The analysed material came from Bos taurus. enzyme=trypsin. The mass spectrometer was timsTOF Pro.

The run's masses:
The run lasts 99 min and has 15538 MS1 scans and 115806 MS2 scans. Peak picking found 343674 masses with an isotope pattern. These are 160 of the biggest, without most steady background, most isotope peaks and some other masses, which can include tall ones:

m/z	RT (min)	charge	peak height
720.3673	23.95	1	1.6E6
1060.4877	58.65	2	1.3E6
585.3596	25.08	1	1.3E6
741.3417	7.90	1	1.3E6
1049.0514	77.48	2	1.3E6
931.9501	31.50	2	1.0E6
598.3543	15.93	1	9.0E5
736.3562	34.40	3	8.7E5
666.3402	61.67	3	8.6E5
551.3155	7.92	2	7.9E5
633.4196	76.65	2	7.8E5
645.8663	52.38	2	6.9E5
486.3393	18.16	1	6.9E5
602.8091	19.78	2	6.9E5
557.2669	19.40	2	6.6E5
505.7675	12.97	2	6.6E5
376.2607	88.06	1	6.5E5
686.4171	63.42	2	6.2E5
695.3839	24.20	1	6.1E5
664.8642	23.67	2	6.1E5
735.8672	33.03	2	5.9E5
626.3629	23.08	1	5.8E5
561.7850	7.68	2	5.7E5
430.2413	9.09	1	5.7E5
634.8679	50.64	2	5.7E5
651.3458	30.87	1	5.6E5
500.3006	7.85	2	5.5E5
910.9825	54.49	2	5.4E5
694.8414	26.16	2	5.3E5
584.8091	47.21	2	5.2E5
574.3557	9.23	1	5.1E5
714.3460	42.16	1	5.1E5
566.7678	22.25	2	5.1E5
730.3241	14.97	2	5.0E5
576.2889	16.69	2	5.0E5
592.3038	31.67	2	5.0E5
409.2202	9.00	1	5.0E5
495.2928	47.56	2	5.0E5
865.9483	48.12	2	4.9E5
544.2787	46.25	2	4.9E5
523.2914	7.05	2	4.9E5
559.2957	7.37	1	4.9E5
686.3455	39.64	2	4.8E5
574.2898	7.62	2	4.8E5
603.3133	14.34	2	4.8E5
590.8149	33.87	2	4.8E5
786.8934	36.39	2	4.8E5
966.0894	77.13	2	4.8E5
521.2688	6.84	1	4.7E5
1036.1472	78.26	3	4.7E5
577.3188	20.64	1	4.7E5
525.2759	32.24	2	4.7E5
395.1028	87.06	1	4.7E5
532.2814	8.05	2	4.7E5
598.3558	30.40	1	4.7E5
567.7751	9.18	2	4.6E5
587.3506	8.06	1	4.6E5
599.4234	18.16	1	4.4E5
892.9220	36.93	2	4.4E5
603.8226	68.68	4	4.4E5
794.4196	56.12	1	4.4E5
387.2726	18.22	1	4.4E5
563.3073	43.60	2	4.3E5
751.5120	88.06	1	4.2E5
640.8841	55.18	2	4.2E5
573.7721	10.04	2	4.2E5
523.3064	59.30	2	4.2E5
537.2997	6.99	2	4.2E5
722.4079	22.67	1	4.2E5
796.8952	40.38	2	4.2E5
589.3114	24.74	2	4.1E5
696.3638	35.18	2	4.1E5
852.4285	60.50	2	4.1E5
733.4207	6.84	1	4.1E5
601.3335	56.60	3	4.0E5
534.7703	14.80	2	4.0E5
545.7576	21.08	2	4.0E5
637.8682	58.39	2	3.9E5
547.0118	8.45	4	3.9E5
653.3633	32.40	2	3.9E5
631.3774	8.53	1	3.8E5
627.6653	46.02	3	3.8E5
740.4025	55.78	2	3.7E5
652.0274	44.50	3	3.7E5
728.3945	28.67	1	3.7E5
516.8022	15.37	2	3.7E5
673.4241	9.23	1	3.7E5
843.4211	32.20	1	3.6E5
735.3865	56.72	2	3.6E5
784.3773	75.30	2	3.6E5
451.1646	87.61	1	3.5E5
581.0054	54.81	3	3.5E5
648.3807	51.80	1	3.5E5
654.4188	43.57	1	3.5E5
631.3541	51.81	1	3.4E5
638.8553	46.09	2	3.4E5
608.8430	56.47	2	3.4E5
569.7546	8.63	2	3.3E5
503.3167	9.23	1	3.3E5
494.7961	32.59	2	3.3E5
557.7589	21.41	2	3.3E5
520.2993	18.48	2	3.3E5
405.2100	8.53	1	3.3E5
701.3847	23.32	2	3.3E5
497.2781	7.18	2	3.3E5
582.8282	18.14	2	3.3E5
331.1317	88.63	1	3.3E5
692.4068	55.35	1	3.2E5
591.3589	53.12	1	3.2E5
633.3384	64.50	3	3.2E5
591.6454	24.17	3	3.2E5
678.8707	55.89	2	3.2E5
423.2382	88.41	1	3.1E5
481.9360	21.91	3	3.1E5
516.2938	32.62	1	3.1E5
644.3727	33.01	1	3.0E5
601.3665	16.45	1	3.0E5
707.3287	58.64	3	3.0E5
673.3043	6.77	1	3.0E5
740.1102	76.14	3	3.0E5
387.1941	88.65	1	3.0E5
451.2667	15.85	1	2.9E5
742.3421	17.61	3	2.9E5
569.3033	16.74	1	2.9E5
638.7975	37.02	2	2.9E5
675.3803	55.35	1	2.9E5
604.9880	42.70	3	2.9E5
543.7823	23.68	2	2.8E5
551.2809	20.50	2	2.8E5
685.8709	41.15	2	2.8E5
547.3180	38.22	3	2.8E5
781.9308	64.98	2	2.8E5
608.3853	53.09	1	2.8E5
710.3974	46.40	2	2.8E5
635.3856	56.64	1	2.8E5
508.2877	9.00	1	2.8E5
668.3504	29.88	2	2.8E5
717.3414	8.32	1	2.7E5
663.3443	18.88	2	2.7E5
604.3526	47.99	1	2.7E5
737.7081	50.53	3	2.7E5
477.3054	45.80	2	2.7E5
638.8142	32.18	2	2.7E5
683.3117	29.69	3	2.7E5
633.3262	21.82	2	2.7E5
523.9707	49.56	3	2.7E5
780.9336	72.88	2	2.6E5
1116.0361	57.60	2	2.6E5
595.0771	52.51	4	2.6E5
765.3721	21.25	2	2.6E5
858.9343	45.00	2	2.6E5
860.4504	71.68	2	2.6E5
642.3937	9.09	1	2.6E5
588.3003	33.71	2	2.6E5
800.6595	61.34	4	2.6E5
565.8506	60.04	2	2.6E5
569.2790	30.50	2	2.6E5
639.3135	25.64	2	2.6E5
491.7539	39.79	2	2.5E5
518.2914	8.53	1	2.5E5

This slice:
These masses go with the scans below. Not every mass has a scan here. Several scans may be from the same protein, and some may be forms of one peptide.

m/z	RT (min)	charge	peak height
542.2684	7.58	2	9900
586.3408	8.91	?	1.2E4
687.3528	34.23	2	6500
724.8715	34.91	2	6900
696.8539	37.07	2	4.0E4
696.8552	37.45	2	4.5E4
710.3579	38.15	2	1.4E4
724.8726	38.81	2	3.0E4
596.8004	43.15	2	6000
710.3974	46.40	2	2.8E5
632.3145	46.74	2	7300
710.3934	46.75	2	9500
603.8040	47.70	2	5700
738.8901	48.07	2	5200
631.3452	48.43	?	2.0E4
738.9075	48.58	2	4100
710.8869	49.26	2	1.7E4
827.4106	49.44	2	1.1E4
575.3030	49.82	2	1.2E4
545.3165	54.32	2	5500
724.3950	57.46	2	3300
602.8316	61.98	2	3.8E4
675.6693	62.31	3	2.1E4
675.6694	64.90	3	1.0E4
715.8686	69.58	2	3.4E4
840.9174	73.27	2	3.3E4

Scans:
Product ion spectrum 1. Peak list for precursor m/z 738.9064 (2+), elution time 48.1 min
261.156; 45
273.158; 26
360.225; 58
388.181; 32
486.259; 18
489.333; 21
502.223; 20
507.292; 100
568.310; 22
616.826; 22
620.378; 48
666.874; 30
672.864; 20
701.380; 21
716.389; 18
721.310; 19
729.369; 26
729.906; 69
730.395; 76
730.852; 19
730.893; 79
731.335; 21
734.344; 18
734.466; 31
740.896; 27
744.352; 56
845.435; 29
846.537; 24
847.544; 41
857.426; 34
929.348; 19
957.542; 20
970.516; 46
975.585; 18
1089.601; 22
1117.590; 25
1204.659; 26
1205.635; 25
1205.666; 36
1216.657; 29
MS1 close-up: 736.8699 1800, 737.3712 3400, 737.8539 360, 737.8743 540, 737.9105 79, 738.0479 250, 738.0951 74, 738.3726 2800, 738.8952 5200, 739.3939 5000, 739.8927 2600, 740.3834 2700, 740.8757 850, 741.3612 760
Call: [Carbamidomethyl]-SKDNELLLFVNK
Confidence: 75%
Other candidates: SK[Carbamidomethyl]DNELLLFVNK (5%)
Same sequence; the site is what is uncertain.
Matched peaks, taking the likeliest candidate: 261.156 = y2, 273.158 = b2, 360.225 = y3, 388.181 = b3, 502.223 = b4, 507.292 = y4, 620.378 = y5, 666.874 = y11^2, 729.906 = precursor-H2O^2, 730.395 = precursor-NH3^2, 730.893 = precursor-NH3^2 M+1, 744.352 = b6, 846.537 = y7, 857.426 = b7, 970.516 = b8, 975.585 = y8, 1117.590 = b9, 1204.659 = y10, 1205.666 = y10 M+1, 1216.657 = b10

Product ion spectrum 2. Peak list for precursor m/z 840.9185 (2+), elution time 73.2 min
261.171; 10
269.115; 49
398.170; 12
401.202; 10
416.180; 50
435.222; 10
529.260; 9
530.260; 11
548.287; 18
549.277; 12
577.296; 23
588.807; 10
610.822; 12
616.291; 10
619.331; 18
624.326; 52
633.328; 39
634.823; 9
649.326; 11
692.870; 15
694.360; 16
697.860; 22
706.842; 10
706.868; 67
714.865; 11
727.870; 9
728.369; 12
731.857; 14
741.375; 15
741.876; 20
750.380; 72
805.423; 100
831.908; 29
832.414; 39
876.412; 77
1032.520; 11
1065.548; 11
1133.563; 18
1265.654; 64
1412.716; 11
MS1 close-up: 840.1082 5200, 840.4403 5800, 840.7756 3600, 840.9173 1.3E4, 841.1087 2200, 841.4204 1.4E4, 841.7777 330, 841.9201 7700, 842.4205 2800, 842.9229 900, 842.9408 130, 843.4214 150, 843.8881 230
Call: AFTDLTRPYSLFSY
Confidence: 99%
Matched peaks: 269.115 = y2, 398.170 = y3-H2O, 416.180 = y3, 435.222 = SLFS internal, 529.260 = y4, 530.260 = b5-H2O, 616.291 = y5, 624.326 = b11-H2O^2, 633.328 = b11^2, 649.326 = b6, 697.860 = b12-H2O^2, 706.868 = b12^2, 731.857 = y12^2, 741.375 = b13-H2O^2, 741.876 = b13-NH3^2, 750.380 = b13^2, 805.423 = b7, 831.908 = precursor-H2O^2, 832.414 = precursor-NH3^2, 876.412 = y7, 1032.520 = y8, 1065.548 = b9, 1133.563 = y9, 1265.654 = b11, 1412.716 = b12

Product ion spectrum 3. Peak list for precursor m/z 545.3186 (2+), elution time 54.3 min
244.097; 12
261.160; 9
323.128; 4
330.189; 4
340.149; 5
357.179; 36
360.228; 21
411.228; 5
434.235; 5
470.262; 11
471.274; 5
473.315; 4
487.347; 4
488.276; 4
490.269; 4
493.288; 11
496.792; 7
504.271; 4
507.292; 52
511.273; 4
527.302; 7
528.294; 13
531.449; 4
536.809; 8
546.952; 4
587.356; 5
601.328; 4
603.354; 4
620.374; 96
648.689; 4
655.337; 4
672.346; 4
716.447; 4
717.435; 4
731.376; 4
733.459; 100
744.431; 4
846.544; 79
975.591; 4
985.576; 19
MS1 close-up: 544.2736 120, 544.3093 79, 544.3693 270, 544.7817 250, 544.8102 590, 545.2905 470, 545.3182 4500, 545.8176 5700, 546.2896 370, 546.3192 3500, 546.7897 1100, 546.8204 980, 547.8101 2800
Call: NELLLFVNK
Confidence: 99%
Matched peaks: 244.097 = b2, 261.160 = y2, 340.149 = b3-NH3, 357.179 = b3, 360.228 = y3, 470.262 = b4, 473.315 = LLFV internal, 490.269 = y4-NH3, 507.292 = y4, 536.809 = precursor-NH3^2, 603.354 = y5-NH3, 620.374 = y5, 716.447 = y6-NH3, 733.459 = y6, 846.544 = y7, 975.591 = y8

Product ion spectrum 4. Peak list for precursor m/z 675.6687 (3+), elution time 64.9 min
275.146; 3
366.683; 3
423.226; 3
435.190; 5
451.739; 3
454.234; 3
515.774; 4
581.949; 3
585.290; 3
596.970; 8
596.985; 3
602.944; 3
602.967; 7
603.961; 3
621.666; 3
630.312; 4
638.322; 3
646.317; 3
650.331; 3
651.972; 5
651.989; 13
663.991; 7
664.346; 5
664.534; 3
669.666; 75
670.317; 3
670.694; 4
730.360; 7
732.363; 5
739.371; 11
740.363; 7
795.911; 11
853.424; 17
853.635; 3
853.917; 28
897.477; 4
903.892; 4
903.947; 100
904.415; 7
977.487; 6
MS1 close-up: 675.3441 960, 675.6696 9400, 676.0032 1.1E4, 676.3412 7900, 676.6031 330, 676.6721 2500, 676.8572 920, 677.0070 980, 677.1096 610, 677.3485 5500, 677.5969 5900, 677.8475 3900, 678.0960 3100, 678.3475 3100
Call: AFTDLTRPYS[Formyl]LFSYSTK
Confidence: 75%
Other candidates: AFTDLT[Formyl]RPYSLFSYSTK (15%)
Same sequence; the site is what is uncertain.
Matched peaks, taking the likeliest candidate: 366.683 = y6^2, 423.226 = y7^2, 435.190 = b4, 451.739 = b8^2, 585.290 = y5, 602.967 = y15^3, 638.322 = b11-H2O^2, 651.989 = y16^3, 669.666 = precursor-H2O^3, 730.360 = y12-H2O^2, 732.363 = y6, 739.371 = y12^2, 795.911 = y13^2, 853.424 = y14^2, 903.947 = y15^2, 977.487 = y16^2

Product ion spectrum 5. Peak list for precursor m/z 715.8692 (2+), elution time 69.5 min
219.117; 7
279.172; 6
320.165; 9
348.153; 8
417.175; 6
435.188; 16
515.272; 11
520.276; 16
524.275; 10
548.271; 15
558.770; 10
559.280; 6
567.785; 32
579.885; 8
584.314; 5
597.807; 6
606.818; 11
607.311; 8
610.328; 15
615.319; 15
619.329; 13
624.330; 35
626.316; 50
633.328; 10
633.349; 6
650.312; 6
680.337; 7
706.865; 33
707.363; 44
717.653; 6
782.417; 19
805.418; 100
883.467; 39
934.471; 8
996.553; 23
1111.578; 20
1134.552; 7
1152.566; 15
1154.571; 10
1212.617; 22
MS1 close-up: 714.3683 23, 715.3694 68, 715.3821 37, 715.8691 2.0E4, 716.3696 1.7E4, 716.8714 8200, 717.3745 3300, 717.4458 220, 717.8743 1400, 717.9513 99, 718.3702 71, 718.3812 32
Relative to scan 2, this peptide measures about 250.10 Da lighter. The peaks in common include scan 2's b7 and b11^2. Moved by the same mass, divided by the ion's charge: scan 2's y7 to 626.316 (y5 here), y8 to 782.417 (y6 here), y9 to 883.467 (y7 here), y12^2 to 606.818 (y10^2 here).
Call: AFTDLTRPYSLF
Confidence: 99%
Matched peaks: 279.172 = y2, 320.165 = b3, 348.153 = PYS internal, 417.175 = b4-H2O, 435.188 = b4, 520.276 = a5, 524.275 = b9-H2O^2, 548.271 = b5, 567.785 = b10-H2O^2, 597.807 = y10-H2O^2, 606.818 = y10^2, 624.330 = b11-H2O^2, 626.316 = y5, 633.328 = b11^2, 706.865 = precursor-H2O^2, 707.363 = precursor-NH3^2, 782.417 = y6, 805.418 = b7, 883.467 = y7, 996.553 = y8, 1111.578 = y9, 1134.552 = b10-H2O, 1152.566 = b10, 1212.617 = y10

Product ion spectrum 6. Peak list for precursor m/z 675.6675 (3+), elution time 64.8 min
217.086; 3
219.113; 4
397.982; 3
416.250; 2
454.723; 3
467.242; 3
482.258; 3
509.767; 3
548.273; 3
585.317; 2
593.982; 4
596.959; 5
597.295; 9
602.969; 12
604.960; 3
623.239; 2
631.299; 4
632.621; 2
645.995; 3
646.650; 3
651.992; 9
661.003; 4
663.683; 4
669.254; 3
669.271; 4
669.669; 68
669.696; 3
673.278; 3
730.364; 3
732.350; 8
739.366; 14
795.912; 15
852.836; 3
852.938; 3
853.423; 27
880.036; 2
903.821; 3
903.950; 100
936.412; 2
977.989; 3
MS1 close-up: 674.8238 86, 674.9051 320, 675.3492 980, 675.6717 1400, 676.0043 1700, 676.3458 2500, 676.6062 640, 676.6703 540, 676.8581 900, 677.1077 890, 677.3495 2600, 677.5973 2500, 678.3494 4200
Call: AFTDLTRPYS[Formyl]LFSYSTK
Confidence: 25%
Other candidates: AFTDLT[Formyl]RPYSLFSYSTK (10%)
Same sequence; the site is what is uncertain.
Matched peaks, taking the likeliest candidate: 219.113 = b2, 548.273 = b5, 602.969 = y15^3, 651.992 = y16^3, 669.669 = precursor-H2O^3, 730.364 = y12-H2O^2, 732.350 = y6, 739.366 = y12^2, 795.912 = y13^2, 853.423 = y14^2, 903.950 = y15^2

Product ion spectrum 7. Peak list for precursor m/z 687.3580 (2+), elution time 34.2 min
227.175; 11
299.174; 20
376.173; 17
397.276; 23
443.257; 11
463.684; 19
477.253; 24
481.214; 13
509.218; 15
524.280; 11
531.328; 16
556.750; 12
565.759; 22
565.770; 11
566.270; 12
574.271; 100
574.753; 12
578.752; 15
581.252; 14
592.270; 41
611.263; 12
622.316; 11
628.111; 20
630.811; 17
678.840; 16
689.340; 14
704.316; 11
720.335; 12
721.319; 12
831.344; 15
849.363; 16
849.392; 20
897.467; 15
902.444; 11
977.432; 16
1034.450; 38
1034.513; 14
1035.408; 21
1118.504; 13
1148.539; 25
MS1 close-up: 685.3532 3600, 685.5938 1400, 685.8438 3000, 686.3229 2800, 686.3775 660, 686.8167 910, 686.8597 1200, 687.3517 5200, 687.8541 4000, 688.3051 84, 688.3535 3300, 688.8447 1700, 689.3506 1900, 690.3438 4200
Call: IILGQEQDS[Dehydrated]FGGK
Confidence: 80%
Matched peaks: 227.175 = b2, 397.276 = b4, 477.253 = y5, 509.218 = y10-NH3^2, 565.759 = y11-NH3^2, 574.271 = y11^2, 592.270 = y6, 630.811 = y12^2, 678.840 = precursor-NH3^2, 720.335 = y7, 849.363 = y8, 897.467 = b8, 977.432 = y9, 1034.450 = y10

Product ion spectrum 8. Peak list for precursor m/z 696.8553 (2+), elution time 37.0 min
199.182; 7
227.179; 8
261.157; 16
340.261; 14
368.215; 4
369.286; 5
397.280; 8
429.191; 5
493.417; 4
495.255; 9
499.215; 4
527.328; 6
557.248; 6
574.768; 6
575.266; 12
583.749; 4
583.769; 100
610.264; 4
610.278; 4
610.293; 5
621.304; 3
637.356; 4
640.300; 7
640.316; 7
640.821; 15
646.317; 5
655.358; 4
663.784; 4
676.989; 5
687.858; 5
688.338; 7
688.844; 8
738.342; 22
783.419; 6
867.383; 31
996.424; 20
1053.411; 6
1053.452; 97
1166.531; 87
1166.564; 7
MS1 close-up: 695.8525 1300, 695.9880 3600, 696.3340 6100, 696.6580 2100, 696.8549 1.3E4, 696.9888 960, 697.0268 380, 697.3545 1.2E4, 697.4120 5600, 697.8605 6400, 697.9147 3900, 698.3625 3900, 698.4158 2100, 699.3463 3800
Call: IILGQ[Deamidated]EQDSFGGK
Confidence: 99%
Matched peaks: 199.182 = a2, 227.179 = b2, 261.157 = y3, 340.261 = b3, 369.286 = a4, 397.280 = b4, 495.255 = y5, 574.768 = y11-H2O^2, 575.266 = y11-NH3^2, 583.769 = y11^2, 610.278 = y6, 637.356 = b6-H2O, 640.316 = y12^2, 655.358 = b6, 687.858 = precursor-H2O^2, 688.338 = precursor-NH3^2, 688.844 = precursor-NH3^2 M+1, 738.342 = y7, 783.419 = b7, 867.383 = y8, 996.424 = y9, 1053.452 = y10, 1166.531 = y11

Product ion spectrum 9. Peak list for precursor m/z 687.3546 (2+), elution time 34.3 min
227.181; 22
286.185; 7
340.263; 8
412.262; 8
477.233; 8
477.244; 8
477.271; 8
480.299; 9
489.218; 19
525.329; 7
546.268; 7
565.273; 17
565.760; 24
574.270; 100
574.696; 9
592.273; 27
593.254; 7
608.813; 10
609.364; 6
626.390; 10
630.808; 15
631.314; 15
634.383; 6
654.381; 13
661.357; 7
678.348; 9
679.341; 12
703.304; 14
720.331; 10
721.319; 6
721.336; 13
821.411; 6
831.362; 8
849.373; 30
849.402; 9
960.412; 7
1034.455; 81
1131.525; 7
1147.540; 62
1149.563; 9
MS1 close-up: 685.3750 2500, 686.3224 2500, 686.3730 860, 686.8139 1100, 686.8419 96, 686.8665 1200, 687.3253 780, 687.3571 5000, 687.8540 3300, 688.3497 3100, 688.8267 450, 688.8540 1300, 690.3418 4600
Compared with scan 8, the neutral mass is about 19.00 Da lighter. The peaks in common include that scan's b3. Shifted by that mass, divided by the ion's charge: scan 8's y10 to 1034.455, y11 to 1147.540, y11^2 to 574.270, y12^2 to 630.808.
Call: IILGQEQDS[Dehydrated]FGGK
Confidence: 75%
Other candidates: IILGQEQD[Dehydrated]SFGGK (10%)
Same sequence; the site is what is uncertain.
Matched peaks, taking the likeliest candidate: 340.263 = b3, 477.244 = y5, 489.218 = y9^2, 525.329 = b5, 565.273 = y11-H2O^2, 565.760 = y11-NH3^2, 574.270 = y11^2, 592.273 = y6, 626.390 = a6, 630.808 = y12^2, 631.314 = y12^2 M+1, 654.381 = b6, 678.348 = precursor-H2O^2, 703.304 = y7-NH3, 720.331 = y7, 831.362 = y8-H2O, 849.373 = y8, 960.412 = y9-NH3, 1034.455 = y10, 1147.540 = y11

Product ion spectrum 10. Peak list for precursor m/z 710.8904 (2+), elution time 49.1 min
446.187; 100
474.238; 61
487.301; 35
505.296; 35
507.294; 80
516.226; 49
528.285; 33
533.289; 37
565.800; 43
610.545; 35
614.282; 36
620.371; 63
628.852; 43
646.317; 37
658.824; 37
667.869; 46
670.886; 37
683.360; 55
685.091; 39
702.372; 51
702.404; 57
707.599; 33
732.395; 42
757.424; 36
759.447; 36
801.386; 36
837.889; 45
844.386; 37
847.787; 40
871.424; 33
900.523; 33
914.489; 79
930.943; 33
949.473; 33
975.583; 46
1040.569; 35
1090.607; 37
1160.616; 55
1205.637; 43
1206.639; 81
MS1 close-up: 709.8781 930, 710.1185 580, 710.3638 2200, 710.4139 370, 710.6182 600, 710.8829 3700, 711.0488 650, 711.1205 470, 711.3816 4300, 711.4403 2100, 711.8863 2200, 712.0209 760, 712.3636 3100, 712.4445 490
Against scan 3, the neutral mass is about 331.14 Da heavier. Recurring here: that scan's y4, y5 and y8.
Call: SKDN[Deamidated]ELLLFVNK
Confidence: 99%
Matched peaks: 446.187 = b4, 507.294 = y4, 620.371 = y5, 702.372 = precursor-NH3^2, 801.386 = b7, 914.489 = b8, 975.583 = y8, 1090.607 = y9, 1160.616 = b10, 1205.637 = y10

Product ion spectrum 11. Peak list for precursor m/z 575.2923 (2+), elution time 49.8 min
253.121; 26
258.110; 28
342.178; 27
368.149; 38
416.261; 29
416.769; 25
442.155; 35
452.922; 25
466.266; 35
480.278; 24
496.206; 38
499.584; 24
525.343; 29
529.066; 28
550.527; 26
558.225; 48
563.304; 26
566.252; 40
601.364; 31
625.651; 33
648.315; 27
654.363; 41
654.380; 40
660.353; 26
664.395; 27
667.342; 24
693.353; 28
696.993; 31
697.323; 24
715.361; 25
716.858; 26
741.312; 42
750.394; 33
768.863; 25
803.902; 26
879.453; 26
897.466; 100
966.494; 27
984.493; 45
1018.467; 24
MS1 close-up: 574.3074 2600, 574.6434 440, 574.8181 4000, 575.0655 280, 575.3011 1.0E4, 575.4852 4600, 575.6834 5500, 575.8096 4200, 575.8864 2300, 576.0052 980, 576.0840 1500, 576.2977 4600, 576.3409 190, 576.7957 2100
Call: IILGQEQDSF
Confidence: 99%
Matched peaks: 253.121 = y2, 368.149 = y3, 496.206 = y4, 525.343 = b5, 654.380 = b6, 879.453 = b8-H2O, 897.466 = b8, 966.494 = b9-H2O, 984.493 = b9, 1018.467 = y9-H2O

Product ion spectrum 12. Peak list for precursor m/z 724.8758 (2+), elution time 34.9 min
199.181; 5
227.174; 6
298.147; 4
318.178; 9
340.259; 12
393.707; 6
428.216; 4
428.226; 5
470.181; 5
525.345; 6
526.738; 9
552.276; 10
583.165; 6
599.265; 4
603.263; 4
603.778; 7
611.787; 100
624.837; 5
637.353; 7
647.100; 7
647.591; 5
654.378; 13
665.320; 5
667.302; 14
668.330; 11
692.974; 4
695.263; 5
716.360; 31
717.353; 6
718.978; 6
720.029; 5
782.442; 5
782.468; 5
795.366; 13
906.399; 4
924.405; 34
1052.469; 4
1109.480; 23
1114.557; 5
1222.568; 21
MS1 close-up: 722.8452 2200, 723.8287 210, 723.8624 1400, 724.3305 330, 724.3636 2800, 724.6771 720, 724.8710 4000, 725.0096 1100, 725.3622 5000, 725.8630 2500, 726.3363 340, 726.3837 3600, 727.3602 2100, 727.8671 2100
Call: not identified

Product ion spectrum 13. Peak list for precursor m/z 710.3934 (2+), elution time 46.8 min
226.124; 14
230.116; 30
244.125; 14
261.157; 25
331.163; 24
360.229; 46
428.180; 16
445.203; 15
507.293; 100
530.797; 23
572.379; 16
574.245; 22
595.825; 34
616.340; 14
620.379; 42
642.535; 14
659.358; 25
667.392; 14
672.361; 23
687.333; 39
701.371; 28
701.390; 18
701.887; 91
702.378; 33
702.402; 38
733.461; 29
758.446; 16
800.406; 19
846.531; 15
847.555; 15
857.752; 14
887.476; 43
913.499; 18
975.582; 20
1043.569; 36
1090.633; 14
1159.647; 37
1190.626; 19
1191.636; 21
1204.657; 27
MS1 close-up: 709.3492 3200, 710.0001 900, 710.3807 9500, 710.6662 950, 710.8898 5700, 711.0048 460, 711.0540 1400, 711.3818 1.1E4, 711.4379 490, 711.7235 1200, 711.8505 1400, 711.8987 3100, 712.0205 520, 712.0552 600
Against scan 10, this peptide measures about 0.99 Da lighter. Shared peaks include that scan's y4, y5 and y8. Shifted by that mass: that scan's b4 to 445.203, b7 to 800.406, b8 to 913.499, b10 to 1159.647, y10 to 1204.657.
Call: SKDNELLLFVNK
Confidence: 99%
Matched peaks: 244.125 = y2-NH3, 261.157 = y2, 331.163 = b3, 360.229 = y3, 428.180 = b4-NH3, 445.203 = b4, 507.293 = y4, 530.797 = b9^2, 574.245 = b5, 620.379 = y5, 687.333 = b6, 701.390 = precursor-H2O^2, 701.887 = precursor-NH3^2, 733.461 = y6, 800.406 = b7, 846.531 = y7, 913.499 = b8, 975.582 = y8, 1159.647 = b10, 1204.657 = y10

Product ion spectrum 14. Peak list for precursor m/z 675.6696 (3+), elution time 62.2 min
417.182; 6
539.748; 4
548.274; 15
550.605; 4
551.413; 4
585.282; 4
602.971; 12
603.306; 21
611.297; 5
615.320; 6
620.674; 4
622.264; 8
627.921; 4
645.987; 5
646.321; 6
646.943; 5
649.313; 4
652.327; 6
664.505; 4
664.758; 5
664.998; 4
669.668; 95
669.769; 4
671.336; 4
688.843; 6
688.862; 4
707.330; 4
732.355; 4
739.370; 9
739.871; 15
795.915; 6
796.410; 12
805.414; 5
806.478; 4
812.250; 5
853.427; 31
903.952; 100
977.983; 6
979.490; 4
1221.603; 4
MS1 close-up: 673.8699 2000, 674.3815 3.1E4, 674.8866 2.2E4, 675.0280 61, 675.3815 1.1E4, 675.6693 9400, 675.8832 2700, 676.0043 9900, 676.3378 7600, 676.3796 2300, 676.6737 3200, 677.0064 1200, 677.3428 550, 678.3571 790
Against scan 2, this peptide measures about 344.16 Da heavier. Shared peaks include scan 2's b6 and b7. Shifted by that mass, divided by the ion's charge: that scan's y12^2 to 903.952 (y15^2 here).
Call: AFTDLTRPYS[Formyl]LFSYSTK
Confidence: 80%
Matched peaks: 417.182 = b4-H2O, 548.274 = b5, 585.282 = y5, 602.971 = y15^3, 603.306 = y15^3 M+1, 649.313 = b6, 669.668 = precursor-H2O^3, 688.843 = y11^2, 732.355 = y6, 739.370 = y12^2, 739.871 = y12^2 M+1, 795.915 = y13^2, 805.414 = b7, 853.427 = y14^2, 903.952 = y15^2

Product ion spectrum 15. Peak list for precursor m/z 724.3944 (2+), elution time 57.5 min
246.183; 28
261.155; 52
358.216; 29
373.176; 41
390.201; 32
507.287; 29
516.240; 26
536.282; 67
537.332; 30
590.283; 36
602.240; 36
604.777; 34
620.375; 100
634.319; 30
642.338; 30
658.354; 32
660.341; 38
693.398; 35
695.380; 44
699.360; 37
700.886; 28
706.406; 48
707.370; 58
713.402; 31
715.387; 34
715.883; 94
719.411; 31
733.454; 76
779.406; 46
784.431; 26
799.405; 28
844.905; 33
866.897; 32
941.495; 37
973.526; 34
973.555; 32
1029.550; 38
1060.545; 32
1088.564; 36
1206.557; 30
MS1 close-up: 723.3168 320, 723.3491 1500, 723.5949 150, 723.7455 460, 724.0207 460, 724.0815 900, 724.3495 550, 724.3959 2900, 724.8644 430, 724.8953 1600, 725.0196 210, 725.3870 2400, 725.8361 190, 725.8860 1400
Compared with scan 13, this peptide measures about 28.00 Da heavier. Shared peaks include scan 13's y2, y4, y5 and y6. Shifted by that mass: scan 13's b5 to 602.240, b8 to 941.495.
Call: S[Formyl]KDNELLLFVNK
Confidence: 75%
Other candidates: [Formyl]-SKDNELLLFVNK (10%)
Same sequence; the site is what is uncertain.
Matched peaks, taking the likeliest candidate: 261.155 = y2, 507.287 = y4, 536.282 = b9-NH3^2, 602.240 = b5, 620.375 = y5, 642.338 = b11-H2O^2, 658.354 = y11-NH3^2, 715.387 = precursor-H2O^2, 715.883 = precursor-NH3^2, 733.454 = y6, 941.495 = b8, 1088.564 = b9

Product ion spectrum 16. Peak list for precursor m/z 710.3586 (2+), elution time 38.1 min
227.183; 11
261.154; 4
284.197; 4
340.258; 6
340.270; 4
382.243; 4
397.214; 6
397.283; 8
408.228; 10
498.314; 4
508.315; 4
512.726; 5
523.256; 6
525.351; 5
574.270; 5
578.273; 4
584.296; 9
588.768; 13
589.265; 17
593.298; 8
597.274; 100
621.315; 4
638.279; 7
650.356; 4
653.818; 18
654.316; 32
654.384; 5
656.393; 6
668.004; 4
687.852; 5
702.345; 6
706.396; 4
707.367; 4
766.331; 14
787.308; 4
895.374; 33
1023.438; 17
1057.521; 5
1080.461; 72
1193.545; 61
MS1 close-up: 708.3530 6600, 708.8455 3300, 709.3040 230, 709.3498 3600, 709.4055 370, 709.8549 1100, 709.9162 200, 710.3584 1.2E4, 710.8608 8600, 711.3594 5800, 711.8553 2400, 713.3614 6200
Against scan 8, the neutral mass is about 27.01 Da heavier. Shared peaks include scan 8's b3, b4 and y3. Moved by the same mass, divided by the ion's charge: scan 8's y9 to 1023.438, y10 to 1080.461, y11 to 1193.545, y11^2 to 597.274, y12^2 to 653.818.
Call: IILGQEQDS[Formyl]FGGK
Confidence: 90%
Matched peaks: 261.154 = y3, 284.197 = ILG internal, 340.258 = b3, 397.283 = b4, 408.228 = y4, 508.315 = b5-NH3, 523.256 = y5, 588.768 = y11-NH3^2, 589.265 = y11-NH3^2 M+1, 597.274 = y11^2, 638.279 = y6, 653.818 = y12^2, 654.384 = b6, 766.331 = y7, 895.374 = y8, 1023.438 = y9, 1080.461 = y10, 1193.545 = y11

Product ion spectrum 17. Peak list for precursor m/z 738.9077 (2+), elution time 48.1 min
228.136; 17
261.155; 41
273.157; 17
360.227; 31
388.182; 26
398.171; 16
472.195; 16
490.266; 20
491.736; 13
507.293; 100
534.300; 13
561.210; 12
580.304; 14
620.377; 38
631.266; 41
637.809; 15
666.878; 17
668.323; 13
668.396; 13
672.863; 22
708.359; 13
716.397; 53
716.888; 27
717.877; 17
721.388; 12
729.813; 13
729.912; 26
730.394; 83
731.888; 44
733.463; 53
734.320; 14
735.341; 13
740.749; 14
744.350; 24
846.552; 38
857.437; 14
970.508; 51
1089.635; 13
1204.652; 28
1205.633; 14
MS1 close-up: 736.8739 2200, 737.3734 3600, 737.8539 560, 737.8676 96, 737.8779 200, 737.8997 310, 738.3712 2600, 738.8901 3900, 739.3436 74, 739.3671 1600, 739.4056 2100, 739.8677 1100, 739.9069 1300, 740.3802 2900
Compared with scan 13, the neutral mass is about 57.03 Da heavier. The peaks in common include that scan's y2, y3, y4, y5, y6 and y10. Moved by the same mass: scan 13's b3 to 388.182, b5 to 631.266, b6 to 744.350, b7 to 857.437, b8 to 970.508.
Call: [Carbamidomethyl]-SKDNELLLFVNK
Confidence: 80%
Matched peaks: 261.155 = y2, 273.157 = b2, 360.227 = y3, 388.182 = b3, 490.266 = y4-NH3, 507.293 = y4, 620.377 = y5, 631.266 = b5, 666.878 = y11^2, 729.912 = precursor-H2O^2, 730.394 = precursor-NH3^2, 733.463 = y6, 744.350 = b6, 846.552 = y7, 857.437 = b7, 970.508 = b8, 1089.635 = y9, 1204.652 = y10

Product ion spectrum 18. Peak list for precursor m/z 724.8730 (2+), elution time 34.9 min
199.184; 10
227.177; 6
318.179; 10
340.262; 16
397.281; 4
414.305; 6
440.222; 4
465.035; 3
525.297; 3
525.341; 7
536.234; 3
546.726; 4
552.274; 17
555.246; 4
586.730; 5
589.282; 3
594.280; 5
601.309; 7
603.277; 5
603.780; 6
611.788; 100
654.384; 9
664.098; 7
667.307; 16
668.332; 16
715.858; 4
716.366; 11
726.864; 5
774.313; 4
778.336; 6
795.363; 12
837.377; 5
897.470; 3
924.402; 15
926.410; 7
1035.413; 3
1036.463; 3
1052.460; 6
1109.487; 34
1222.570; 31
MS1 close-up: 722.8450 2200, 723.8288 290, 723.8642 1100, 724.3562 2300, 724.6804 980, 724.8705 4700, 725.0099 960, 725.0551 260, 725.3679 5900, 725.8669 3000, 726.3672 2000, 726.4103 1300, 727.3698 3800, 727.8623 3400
Call: no confident match

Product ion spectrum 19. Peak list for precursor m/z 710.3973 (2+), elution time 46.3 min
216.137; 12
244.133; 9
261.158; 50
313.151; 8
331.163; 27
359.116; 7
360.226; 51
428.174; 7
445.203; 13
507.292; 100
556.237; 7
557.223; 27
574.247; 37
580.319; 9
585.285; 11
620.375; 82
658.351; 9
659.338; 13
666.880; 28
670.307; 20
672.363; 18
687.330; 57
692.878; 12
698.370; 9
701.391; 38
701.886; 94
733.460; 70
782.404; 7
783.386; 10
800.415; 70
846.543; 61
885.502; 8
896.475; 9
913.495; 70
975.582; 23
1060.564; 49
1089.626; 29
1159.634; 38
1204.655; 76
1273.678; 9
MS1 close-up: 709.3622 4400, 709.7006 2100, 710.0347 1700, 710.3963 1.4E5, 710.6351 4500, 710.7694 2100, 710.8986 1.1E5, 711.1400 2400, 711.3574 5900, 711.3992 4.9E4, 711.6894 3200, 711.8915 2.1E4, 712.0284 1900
Same precursor as scan 13 and at about the same time. The peaks in common include scan 13's y2, y3, y4, y5, y6, y7, y8 and y10.
Call: SKDNELLLFVNK
Confidence: 99%
Matched peaks: 216.137 = b2, 261.158 = y2, 313.151 = b3-H2O, 331.163 = b3, 360.226 = y3, 428.174 = b4-NH3, 445.203 = b4, 507.292 = y4, 556.237 = b5-H2O, 557.223 = b5-NH3, 574.247 = b5, 580.319 = b10^2, 620.375 = y5, 659.338 = a6, 666.880 = y11^2, 670.307 = b6-NH3, 687.330 = b6, 701.391 = precursor-H2O^2, 701.886 = precursor-NH3^2, 733.460 = y6, 782.404 = b7-H2O, 783.386 = b7-NH3, 800.415 = b7, 846.543 = y7, 885.502 = a8, 896.475 = b8-NH3, 913.495 = b8, 975.582 = y8, 1060.564 = b9, 1089.626 = y9, 1159.634 = b10, 1204.655 = y10, 1273.678 = b11

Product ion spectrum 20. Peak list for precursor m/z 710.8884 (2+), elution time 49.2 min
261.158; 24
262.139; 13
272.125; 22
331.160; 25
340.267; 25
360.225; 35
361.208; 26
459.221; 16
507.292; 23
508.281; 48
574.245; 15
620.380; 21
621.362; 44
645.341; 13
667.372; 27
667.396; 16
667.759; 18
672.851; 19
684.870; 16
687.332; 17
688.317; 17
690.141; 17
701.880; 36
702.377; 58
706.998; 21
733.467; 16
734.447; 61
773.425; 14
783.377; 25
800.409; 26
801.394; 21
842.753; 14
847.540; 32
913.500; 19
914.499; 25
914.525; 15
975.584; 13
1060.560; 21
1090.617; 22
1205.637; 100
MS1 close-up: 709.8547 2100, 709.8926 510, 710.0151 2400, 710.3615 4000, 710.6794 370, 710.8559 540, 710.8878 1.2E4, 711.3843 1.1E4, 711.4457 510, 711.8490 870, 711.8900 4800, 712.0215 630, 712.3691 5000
Relative to scan 19, this peptide measures about 0.98 Da heavier. The peaks in common include scan 19's b3, b5, b6, b7, b8 and b9. Shifted by that mass: scan 19's y2 to 262.139, y3 to 361.208, y4 to 508.281, y5 to 621.362, y6 to 734.447.
Call: SKDNELLLFVN[Deamidated]K
Confidence: 98%
Matched peaks: 261.158 = LF internal, 262.139 = y2, 331.160 = b3, 361.208 = y3, 508.281 = y4, 574.245 = b5, 621.362 = y5, 667.372 = y11^2, 687.332 = b6, 701.880 = precursor-H2O^2, 702.377 = precursor-NH3^2, 734.447 = y6, 783.377 = b7-NH3, 800.409 = b7, 847.540 = y7, 913.500 = b8, 1060.560 = b9, 1090.617 = y9, 1205.637 = y10

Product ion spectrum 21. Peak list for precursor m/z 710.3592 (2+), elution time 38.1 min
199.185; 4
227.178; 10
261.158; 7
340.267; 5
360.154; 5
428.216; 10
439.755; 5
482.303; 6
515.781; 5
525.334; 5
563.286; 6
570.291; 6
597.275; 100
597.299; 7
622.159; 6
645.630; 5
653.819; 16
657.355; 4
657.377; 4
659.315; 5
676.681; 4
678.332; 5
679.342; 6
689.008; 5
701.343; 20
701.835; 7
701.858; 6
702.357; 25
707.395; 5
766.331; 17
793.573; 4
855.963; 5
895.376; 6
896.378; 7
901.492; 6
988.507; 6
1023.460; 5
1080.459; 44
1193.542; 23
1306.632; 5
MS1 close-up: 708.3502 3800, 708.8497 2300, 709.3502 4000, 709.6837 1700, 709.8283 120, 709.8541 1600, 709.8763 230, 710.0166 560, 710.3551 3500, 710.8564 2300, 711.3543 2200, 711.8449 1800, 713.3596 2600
The same precursor as scan 16 and at about the same time. Recurring here: scan 16's y3, y7, y8, y10, y11, y11^2 and y12^2.
Call: IILGQEQDS[Formyl]FGGK
Confidence: 85%
Matched peaks: 227.178 = b2, 261.158 = y3, 428.216 = LGQE internal, 525.334 = b5, 597.275 = y11^2, 653.819 = y12^2, 701.343 = precursor-H2O^2, 701.835 = precursor-NH3^2, 766.331 = y7, 895.376 = y8, 896.378 = y8 M+1, 1080.459 = y10, 1193.542 = y11, 1306.632 = y12

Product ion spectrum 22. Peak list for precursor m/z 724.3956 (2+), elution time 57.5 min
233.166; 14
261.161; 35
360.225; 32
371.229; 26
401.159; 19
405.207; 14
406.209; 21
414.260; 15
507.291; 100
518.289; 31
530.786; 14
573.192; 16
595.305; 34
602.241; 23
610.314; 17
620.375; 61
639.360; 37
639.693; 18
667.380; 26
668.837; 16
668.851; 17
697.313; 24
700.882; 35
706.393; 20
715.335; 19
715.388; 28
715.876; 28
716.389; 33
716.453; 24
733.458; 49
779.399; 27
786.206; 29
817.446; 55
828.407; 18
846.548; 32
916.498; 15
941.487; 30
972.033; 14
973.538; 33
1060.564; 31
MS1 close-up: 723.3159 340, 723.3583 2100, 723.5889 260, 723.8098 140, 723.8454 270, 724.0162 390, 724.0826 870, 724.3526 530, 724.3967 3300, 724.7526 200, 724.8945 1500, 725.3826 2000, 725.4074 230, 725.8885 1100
Call: S[Formyl]KDNELLLFVNK
Confidence: 25%
Other candidates: SK[Formyl]DNELLLFVNK (5%); [Formyl]-SKDNELLLFVNK (5%)
Same sequence; the site is what is uncertain.
Matched peaks, taking the likeliest candidate: 360.225 = y3, 507.291 = y4, 602.241 = b5, 620.375 = y5, 697.313 = b6-H2O, 715.388 = precursor-H2O^2, 715.876 = precursor-NH3^2, 733.458 = y6, 828.407 = b7, 846.548 = y7, 941.487 = b8

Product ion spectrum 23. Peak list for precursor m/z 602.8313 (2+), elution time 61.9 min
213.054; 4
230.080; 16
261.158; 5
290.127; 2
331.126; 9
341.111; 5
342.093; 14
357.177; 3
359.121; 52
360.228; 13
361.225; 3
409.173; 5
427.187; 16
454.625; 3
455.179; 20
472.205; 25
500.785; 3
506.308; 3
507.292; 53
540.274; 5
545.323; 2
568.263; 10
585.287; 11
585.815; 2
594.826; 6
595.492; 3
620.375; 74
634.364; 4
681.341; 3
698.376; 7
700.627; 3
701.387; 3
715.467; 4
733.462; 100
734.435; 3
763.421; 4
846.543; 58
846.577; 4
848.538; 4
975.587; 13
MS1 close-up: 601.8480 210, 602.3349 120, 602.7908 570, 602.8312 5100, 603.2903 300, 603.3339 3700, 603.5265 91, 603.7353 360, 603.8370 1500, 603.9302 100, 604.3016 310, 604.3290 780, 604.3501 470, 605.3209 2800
Compared with scan 3, this peptide measures about 115.03 Da heavier. The peaks in common include scan 3's y2, y3, y4, y5, y6, y7 and y8. Shifted by that mass: that scan's b2 to 359.121 (b3 here), b3 to 472.205 (b4 here), b4 to 585.287 (b5 here).
Call: DNELLLFVNK
Confidence: 99%
Matched peaks: 213.054 = b2-NH3, 230.080 = b2, 261.158 = y2, 331.126 = a3, 341.111 = b3-H2O, 342.093 = b3-NH3, 357.177 = NEL internal, 359.121 = b3, 360.228 = y3, 455.179 = b4-NH3, 472.205 = b4, 507.292 = y4, 545.323 = y9^2, 568.263 = b5-NH3, 585.287 = b5, 620.375 = y5, 681.341 = b6-NH3, 698.376 = b6, 733.462 = y6, 846.543 = y7, 975.587 = y8

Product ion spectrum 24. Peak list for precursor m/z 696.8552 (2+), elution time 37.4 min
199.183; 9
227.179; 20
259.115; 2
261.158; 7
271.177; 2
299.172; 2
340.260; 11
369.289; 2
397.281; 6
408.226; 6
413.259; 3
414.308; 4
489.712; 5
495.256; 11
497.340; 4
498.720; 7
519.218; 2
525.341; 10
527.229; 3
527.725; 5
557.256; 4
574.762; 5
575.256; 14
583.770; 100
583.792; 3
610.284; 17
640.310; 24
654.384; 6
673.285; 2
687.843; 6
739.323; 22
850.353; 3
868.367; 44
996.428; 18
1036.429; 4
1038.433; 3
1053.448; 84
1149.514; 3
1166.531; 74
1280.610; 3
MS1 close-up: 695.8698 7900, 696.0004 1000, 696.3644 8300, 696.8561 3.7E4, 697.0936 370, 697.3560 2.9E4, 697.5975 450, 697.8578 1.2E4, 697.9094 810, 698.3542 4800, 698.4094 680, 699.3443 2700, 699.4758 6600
The same precursor as scan 8 and at about the same time. A modification may sit on another residue here, which would move the fragments between the two sites. Recurring here: scan 8's y3, y5, y6, y9, y10, y11, y11^2 and y12^2.
Call: IILGQEQ[Deamidated]DSFGGK
Confidence: 99%
Matched peaks: 199.183 = a2, 227.179 = b2, 261.158 = y3, 299.172 = LGQ internal, 340.260 = b3, 369.289 = a4, 397.281 = b4, 408.226 = y4, 489.712 = y9-H2O^2, 495.256 = y5, 498.720 = y9^2, 525.341 = b5, 527.229 = y10^2, 574.762 = y11-H2O^2, 575.256 = y11-NH3^2, 583.770 = y11^2, 610.284 = y6, 640.310 = y12^2, 654.384 = b6, 687.843 = precursor-H2O^2, 739.323 = y7, 850.353 = y8-H2O, 868.367 = y8, 996.428 = y9, 1036.429 = y10-NH3, 1053.448 = y10, 1149.514 = y11-NH3, 1166.531 = y11

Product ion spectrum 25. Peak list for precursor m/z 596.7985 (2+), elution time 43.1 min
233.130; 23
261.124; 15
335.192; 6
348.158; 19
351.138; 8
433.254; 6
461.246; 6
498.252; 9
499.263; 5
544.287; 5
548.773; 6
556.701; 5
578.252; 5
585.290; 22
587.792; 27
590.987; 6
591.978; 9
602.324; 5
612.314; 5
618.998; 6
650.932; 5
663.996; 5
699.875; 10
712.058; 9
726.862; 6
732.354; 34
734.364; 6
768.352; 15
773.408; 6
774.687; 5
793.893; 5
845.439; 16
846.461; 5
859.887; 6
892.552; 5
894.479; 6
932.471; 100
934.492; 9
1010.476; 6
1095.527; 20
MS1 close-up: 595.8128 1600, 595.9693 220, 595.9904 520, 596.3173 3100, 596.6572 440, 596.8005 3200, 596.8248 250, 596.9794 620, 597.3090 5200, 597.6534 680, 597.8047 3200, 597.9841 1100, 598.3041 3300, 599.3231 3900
Call: PYSLFSYSTK
Confidence: 99%
Matched peaks: 233.130 = a2, 261.124 = b2, 335.192 = y3, 348.158 = b3, 461.246 = b4, 498.252 = y4, 585.290 = y5, 587.792 = precursor-H2O^2, 732.354 = y6, 845.439 = y7, 932.471 = y8, 1095.527 = y9

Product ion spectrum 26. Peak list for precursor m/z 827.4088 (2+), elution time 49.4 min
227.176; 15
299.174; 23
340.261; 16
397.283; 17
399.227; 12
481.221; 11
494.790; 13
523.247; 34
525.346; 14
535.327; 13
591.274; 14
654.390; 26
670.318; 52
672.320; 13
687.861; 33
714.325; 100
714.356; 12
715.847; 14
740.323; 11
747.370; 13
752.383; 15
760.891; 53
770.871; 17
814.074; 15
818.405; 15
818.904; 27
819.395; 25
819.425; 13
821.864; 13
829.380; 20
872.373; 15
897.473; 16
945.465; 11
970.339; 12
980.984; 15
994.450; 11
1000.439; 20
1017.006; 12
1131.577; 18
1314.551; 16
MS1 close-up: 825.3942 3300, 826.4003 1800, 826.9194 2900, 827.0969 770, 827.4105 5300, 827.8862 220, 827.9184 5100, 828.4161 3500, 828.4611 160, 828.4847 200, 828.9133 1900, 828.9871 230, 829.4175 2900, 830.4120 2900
Against scan 11, this peptide measures about 504.23 Da heavier. Recurring here: scan 11's b5, b6 and b8. Shifted by that mass: scan 11's y3 to 872.373 (y8 here), y4 to 1000.439 (y9 here).
Call: IILGQEQDSFGGKFD
Confidence: 99%
Matched peaks: 227.176 = b2, 299.174 = LGQ internal, 340.261 = b3, 397.283 = b4, 523.247 = y5, 525.346 = b5, 654.390 = b6, 670.318 = y6, 714.325 = y13^2, 740.323 = y7-NH3, 752.383 = b14-NH3^2, 760.891 = b14^2, 770.871 = y14^2, 818.405 = precursor-H2O^2, 818.904 = precursor-NH3^2, 872.373 = y8, 897.473 = b8, 1000.439 = y9, 1131.577 = b10, 1314.551 = y12

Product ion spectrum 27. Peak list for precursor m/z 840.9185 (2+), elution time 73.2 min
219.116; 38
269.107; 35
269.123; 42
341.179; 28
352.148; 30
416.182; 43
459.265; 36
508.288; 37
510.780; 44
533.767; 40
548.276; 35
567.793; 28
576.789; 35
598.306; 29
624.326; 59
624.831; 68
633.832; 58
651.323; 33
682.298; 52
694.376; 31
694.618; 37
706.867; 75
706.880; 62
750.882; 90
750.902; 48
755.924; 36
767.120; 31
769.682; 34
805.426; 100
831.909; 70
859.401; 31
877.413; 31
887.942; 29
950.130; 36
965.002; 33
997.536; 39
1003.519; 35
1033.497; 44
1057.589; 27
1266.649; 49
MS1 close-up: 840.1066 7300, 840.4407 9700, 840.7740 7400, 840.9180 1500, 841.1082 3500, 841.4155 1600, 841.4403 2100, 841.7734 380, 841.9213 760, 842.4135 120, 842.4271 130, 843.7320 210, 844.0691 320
Same precursor as scan 2 and at about the same time. Shared peaks include that scan's b7, b12^2 and y3.
Call: AFTDLTRPYSLFSY
Confidence: 50%
Matched peaks: 219.116 = b2, 416.182 = y3, 548.276 = b5, 567.793 = b10-H2O^2, 576.789 = b10^2, 624.326 = b11-H2O^2, 624.831 = b11-NH3^2, 706.867 = b12^2, 805.426 = b7, 831.909 = precursor-H2O^2

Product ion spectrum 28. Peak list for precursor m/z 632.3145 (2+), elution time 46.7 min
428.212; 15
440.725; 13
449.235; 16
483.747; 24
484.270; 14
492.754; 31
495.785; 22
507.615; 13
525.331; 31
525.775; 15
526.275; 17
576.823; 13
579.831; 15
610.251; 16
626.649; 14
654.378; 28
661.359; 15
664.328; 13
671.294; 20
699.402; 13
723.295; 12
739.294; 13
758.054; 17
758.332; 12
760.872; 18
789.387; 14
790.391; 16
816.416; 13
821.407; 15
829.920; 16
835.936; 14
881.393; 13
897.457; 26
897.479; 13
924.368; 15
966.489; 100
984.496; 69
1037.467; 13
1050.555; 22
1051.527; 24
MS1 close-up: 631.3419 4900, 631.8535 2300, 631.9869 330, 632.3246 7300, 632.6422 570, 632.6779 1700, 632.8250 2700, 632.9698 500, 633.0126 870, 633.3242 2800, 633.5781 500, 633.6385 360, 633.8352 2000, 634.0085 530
Against scan 11, the neutral mass is about 114.04 Da heavier. The peaks in common include that scan's b5, b6, b8 and b9. Shifted by that mass: scan 11's y4 to 610.251 (y6 here).
Call: IILGQEQDSFGG
Confidence: 99%
Matched peaks: 428.212 = LGQE internal, 525.331 = b5, 610.251 = y6, 654.378 = b6, 739.294 = y7, 897.457 = b8, 924.368 = y9, 966.489 = b9-H2O, 984.496 = b9, 1037.467 = y10

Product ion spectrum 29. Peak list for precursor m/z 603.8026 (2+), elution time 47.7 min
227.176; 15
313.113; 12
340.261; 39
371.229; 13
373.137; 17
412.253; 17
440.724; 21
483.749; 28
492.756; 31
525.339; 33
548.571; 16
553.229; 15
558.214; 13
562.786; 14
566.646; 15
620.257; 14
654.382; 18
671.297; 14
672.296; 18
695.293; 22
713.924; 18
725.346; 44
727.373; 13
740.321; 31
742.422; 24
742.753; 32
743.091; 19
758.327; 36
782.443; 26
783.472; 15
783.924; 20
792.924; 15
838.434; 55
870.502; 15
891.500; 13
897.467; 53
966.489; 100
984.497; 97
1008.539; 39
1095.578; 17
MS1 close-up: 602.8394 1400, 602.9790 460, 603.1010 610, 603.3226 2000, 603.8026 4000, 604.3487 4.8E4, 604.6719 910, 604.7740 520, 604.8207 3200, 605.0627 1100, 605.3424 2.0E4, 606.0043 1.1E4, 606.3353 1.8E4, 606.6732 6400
Relative to scan 11, this peptide measures about 57.02 Da heavier. Shared peaks include that scan's b5, b6, b8 and b9. Shifted by that mass: scan 11's y4 to 553.229 (y5 here).
Call: IILGQEQDSFG
Confidence: 99%
Matched peaks: 227.176 = b2, 340.261 = b3, 373.137 = EQD internal, 412.253 = ILGQ internal, 525.339 = b5, 553.229 = y5, 654.382 = b6, 782.443 = b7, 897.467 = b8, 966.489 = b9-H2O, 984.497 = b9

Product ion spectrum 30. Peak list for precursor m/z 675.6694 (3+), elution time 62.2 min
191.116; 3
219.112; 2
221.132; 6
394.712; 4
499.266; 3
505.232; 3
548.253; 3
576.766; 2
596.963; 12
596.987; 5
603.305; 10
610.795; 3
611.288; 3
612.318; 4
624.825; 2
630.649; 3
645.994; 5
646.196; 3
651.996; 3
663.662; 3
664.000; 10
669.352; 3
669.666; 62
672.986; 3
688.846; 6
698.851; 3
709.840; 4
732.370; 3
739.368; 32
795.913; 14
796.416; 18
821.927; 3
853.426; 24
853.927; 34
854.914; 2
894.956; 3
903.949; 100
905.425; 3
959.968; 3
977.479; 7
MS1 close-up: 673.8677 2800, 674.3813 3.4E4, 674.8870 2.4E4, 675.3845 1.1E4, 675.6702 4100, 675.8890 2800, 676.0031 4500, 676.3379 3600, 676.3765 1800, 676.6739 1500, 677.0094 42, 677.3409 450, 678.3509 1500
Call: AFTDLTRPYS[Formyl]LFSYSTK
Confidence: 25%
Other candidates: AFTDLTRPYSLFS[Formyl]YSTK (25%); AFTDLTRPYSLFSYS[Formyl]TK (25%); AFTDLTRPYSLFSYST[Formyl]K (15%)
Same sequence; the site is what is uncertain.
Matched peaks, taking the likeliest candidate: 191.116 = a2, 219.112 = b2, 610.795 = y10^2, 669.666 = precursor-H2O^3, 688.846 = y11^2, 739.368 = y12^2, 795.913 = y13^2, 796.416 = y13^2 M+1, 853.426 = y14^2, 853.927 = y14^2 M+1, 894.956 = y15-H2O^2, 903.949 = y15^2, 977.479 = y16^2

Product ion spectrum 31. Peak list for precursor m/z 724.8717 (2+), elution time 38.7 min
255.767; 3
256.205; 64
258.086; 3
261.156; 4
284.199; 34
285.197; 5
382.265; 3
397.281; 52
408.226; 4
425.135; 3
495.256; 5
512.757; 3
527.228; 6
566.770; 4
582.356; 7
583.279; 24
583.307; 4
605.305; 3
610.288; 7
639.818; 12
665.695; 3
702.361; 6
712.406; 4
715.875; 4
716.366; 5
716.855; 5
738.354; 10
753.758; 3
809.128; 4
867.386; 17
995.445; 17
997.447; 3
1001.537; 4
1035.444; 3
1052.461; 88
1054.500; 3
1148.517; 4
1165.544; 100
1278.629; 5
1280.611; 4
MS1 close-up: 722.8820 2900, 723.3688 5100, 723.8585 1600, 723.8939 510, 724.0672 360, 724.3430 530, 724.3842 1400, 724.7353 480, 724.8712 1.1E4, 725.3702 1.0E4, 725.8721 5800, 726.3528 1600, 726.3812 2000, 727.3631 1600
Relative to scan 16, the neutral mass is about 29.03 Da heavier. Recurring here: scan 16's y3 and y4. Shifted by that mass: scan 16's y9 to 1052.461 (y10 here).
Call: [Carbamidomethyl]-IILGQEQDSFGGK
Confidence: 85%
Matched peaks: 256.205 = a2, 261.156 = y3, 284.199 = b2, 397.281 = b3, 408.226 = y4, 495.256 = y5, 582.356 = b5, 583.279 = y11^2, 610.288 = y6, 639.818 = y12^2, 715.875 = precursor-H2O^2, 716.366 = precursor-NH3^2, 738.354 = y7, 867.386 = y8, 995.445 = y9, 1035.444 = y10-NH3, 1052.461 = y10, 1148.517 = y11-NH3, 1165.544 = y11, 1278.629 = y12

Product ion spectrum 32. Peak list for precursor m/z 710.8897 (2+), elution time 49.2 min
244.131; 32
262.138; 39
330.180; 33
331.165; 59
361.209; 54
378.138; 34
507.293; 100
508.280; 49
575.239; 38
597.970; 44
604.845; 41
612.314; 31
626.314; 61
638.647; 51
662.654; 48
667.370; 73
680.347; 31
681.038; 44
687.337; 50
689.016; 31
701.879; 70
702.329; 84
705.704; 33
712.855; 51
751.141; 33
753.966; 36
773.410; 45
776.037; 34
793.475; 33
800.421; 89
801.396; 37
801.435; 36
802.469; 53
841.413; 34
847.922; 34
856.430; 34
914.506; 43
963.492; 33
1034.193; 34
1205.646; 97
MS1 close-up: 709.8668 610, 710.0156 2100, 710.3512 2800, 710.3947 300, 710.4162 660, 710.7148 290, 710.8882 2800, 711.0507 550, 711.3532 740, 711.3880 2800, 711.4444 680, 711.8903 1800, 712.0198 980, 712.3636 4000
The same precursor as scan 20 and at about the same time. The peaks in common include scan 20's b3, b6, b7, y2, y3, y4, y10 and y11^2.
Call: SKDNELLLFVN[Deamidated]K
Confidence: 80%
Other candidates: SKDN[Deamidated]ELLLFVNK (5%)
Same sequence; the site is what is uncertain.
Matched peaks, taking the likeliest candidate: 244.131 = y2-H2O, 262.138 = y2, 331.165 = b3, 361.209 = y3, 508.280 = y4, 667.370 = y11^2, 687.337 = b6, 701.879 = precursor-H2O^2, 800.421 = b7, 1205.646 = y10

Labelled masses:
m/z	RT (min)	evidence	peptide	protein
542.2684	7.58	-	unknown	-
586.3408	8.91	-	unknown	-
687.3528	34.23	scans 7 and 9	IILGQEQDS[Dehydrated]FGGK (uncertain)	MPTX, if the peptide is right
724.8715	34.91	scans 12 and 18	unknown	-
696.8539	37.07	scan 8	IILGQ[Deamidated]EQDSFGGK	MPTX
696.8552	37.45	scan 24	IILGQEQ[Deamidated]DSFGGK	MPTX
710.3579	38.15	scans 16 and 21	IILGQEQDS[Formyl]FGGK	MPTX
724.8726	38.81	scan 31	[Carbamidomethyl]-IILGQEQDSFGGK	MPTX
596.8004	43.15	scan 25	PYSLFSYSTK	MPTX
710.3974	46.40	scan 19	SKDNELLLFVNK	MPTX
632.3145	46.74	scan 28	IILGQEQDSFGG	MPTX
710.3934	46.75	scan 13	SKDNELLLFVNK	MPTX
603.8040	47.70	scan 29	IILGQEQDSFG	MPTX
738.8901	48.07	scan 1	[Carbamidomethyl]-SKDNELLLFVNK (uncertain)	MPTX, if the peptide is right
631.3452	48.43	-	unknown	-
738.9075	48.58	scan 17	[Carbamidomethyl]-SKDNELLLFVNK (uncertain)	MPTX, if the peptide is right
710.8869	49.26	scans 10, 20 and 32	SKDN[Deamidated]ELLLFVNK	MPTX
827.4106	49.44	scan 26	IILGQEQDSFGGKFD	MPTX
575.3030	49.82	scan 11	IILGQEQDSF	MPTX
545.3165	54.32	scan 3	NELLLFVNK	MPTX
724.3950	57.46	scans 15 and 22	S[Formyl]KDNELLLFVNK (site uncertain)	MPTX
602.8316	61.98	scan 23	DNELLLFVNK	MPTX
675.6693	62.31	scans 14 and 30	AFTDLTRPYS[Formyl]LFSYSTK (uncertain)	MPTX, if the peptide is right
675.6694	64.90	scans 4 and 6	AFTDLTRPYS[Formyl]LFSYSTK (site uncertain)	MPTX
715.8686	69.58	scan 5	AFTDLTRPYSLF	MPTX
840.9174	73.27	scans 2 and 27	AFTDLTRPYSLFSY	MPTX

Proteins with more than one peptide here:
- Scans 2, 3, 4, 5, 8, 9, 10, 11, 13, 15, 16, 19, 20, 21, 23, 24, 25, 26, 28, 29, 30, 31 and 32: 12 peptides of Mucosal pentraxin (MPTX, Q3T166). These scans cover residues 58-86 and 150-164 of its 217 residues. Scans 1, 6, 7, 14, 17, 22 and 27 may belong here too.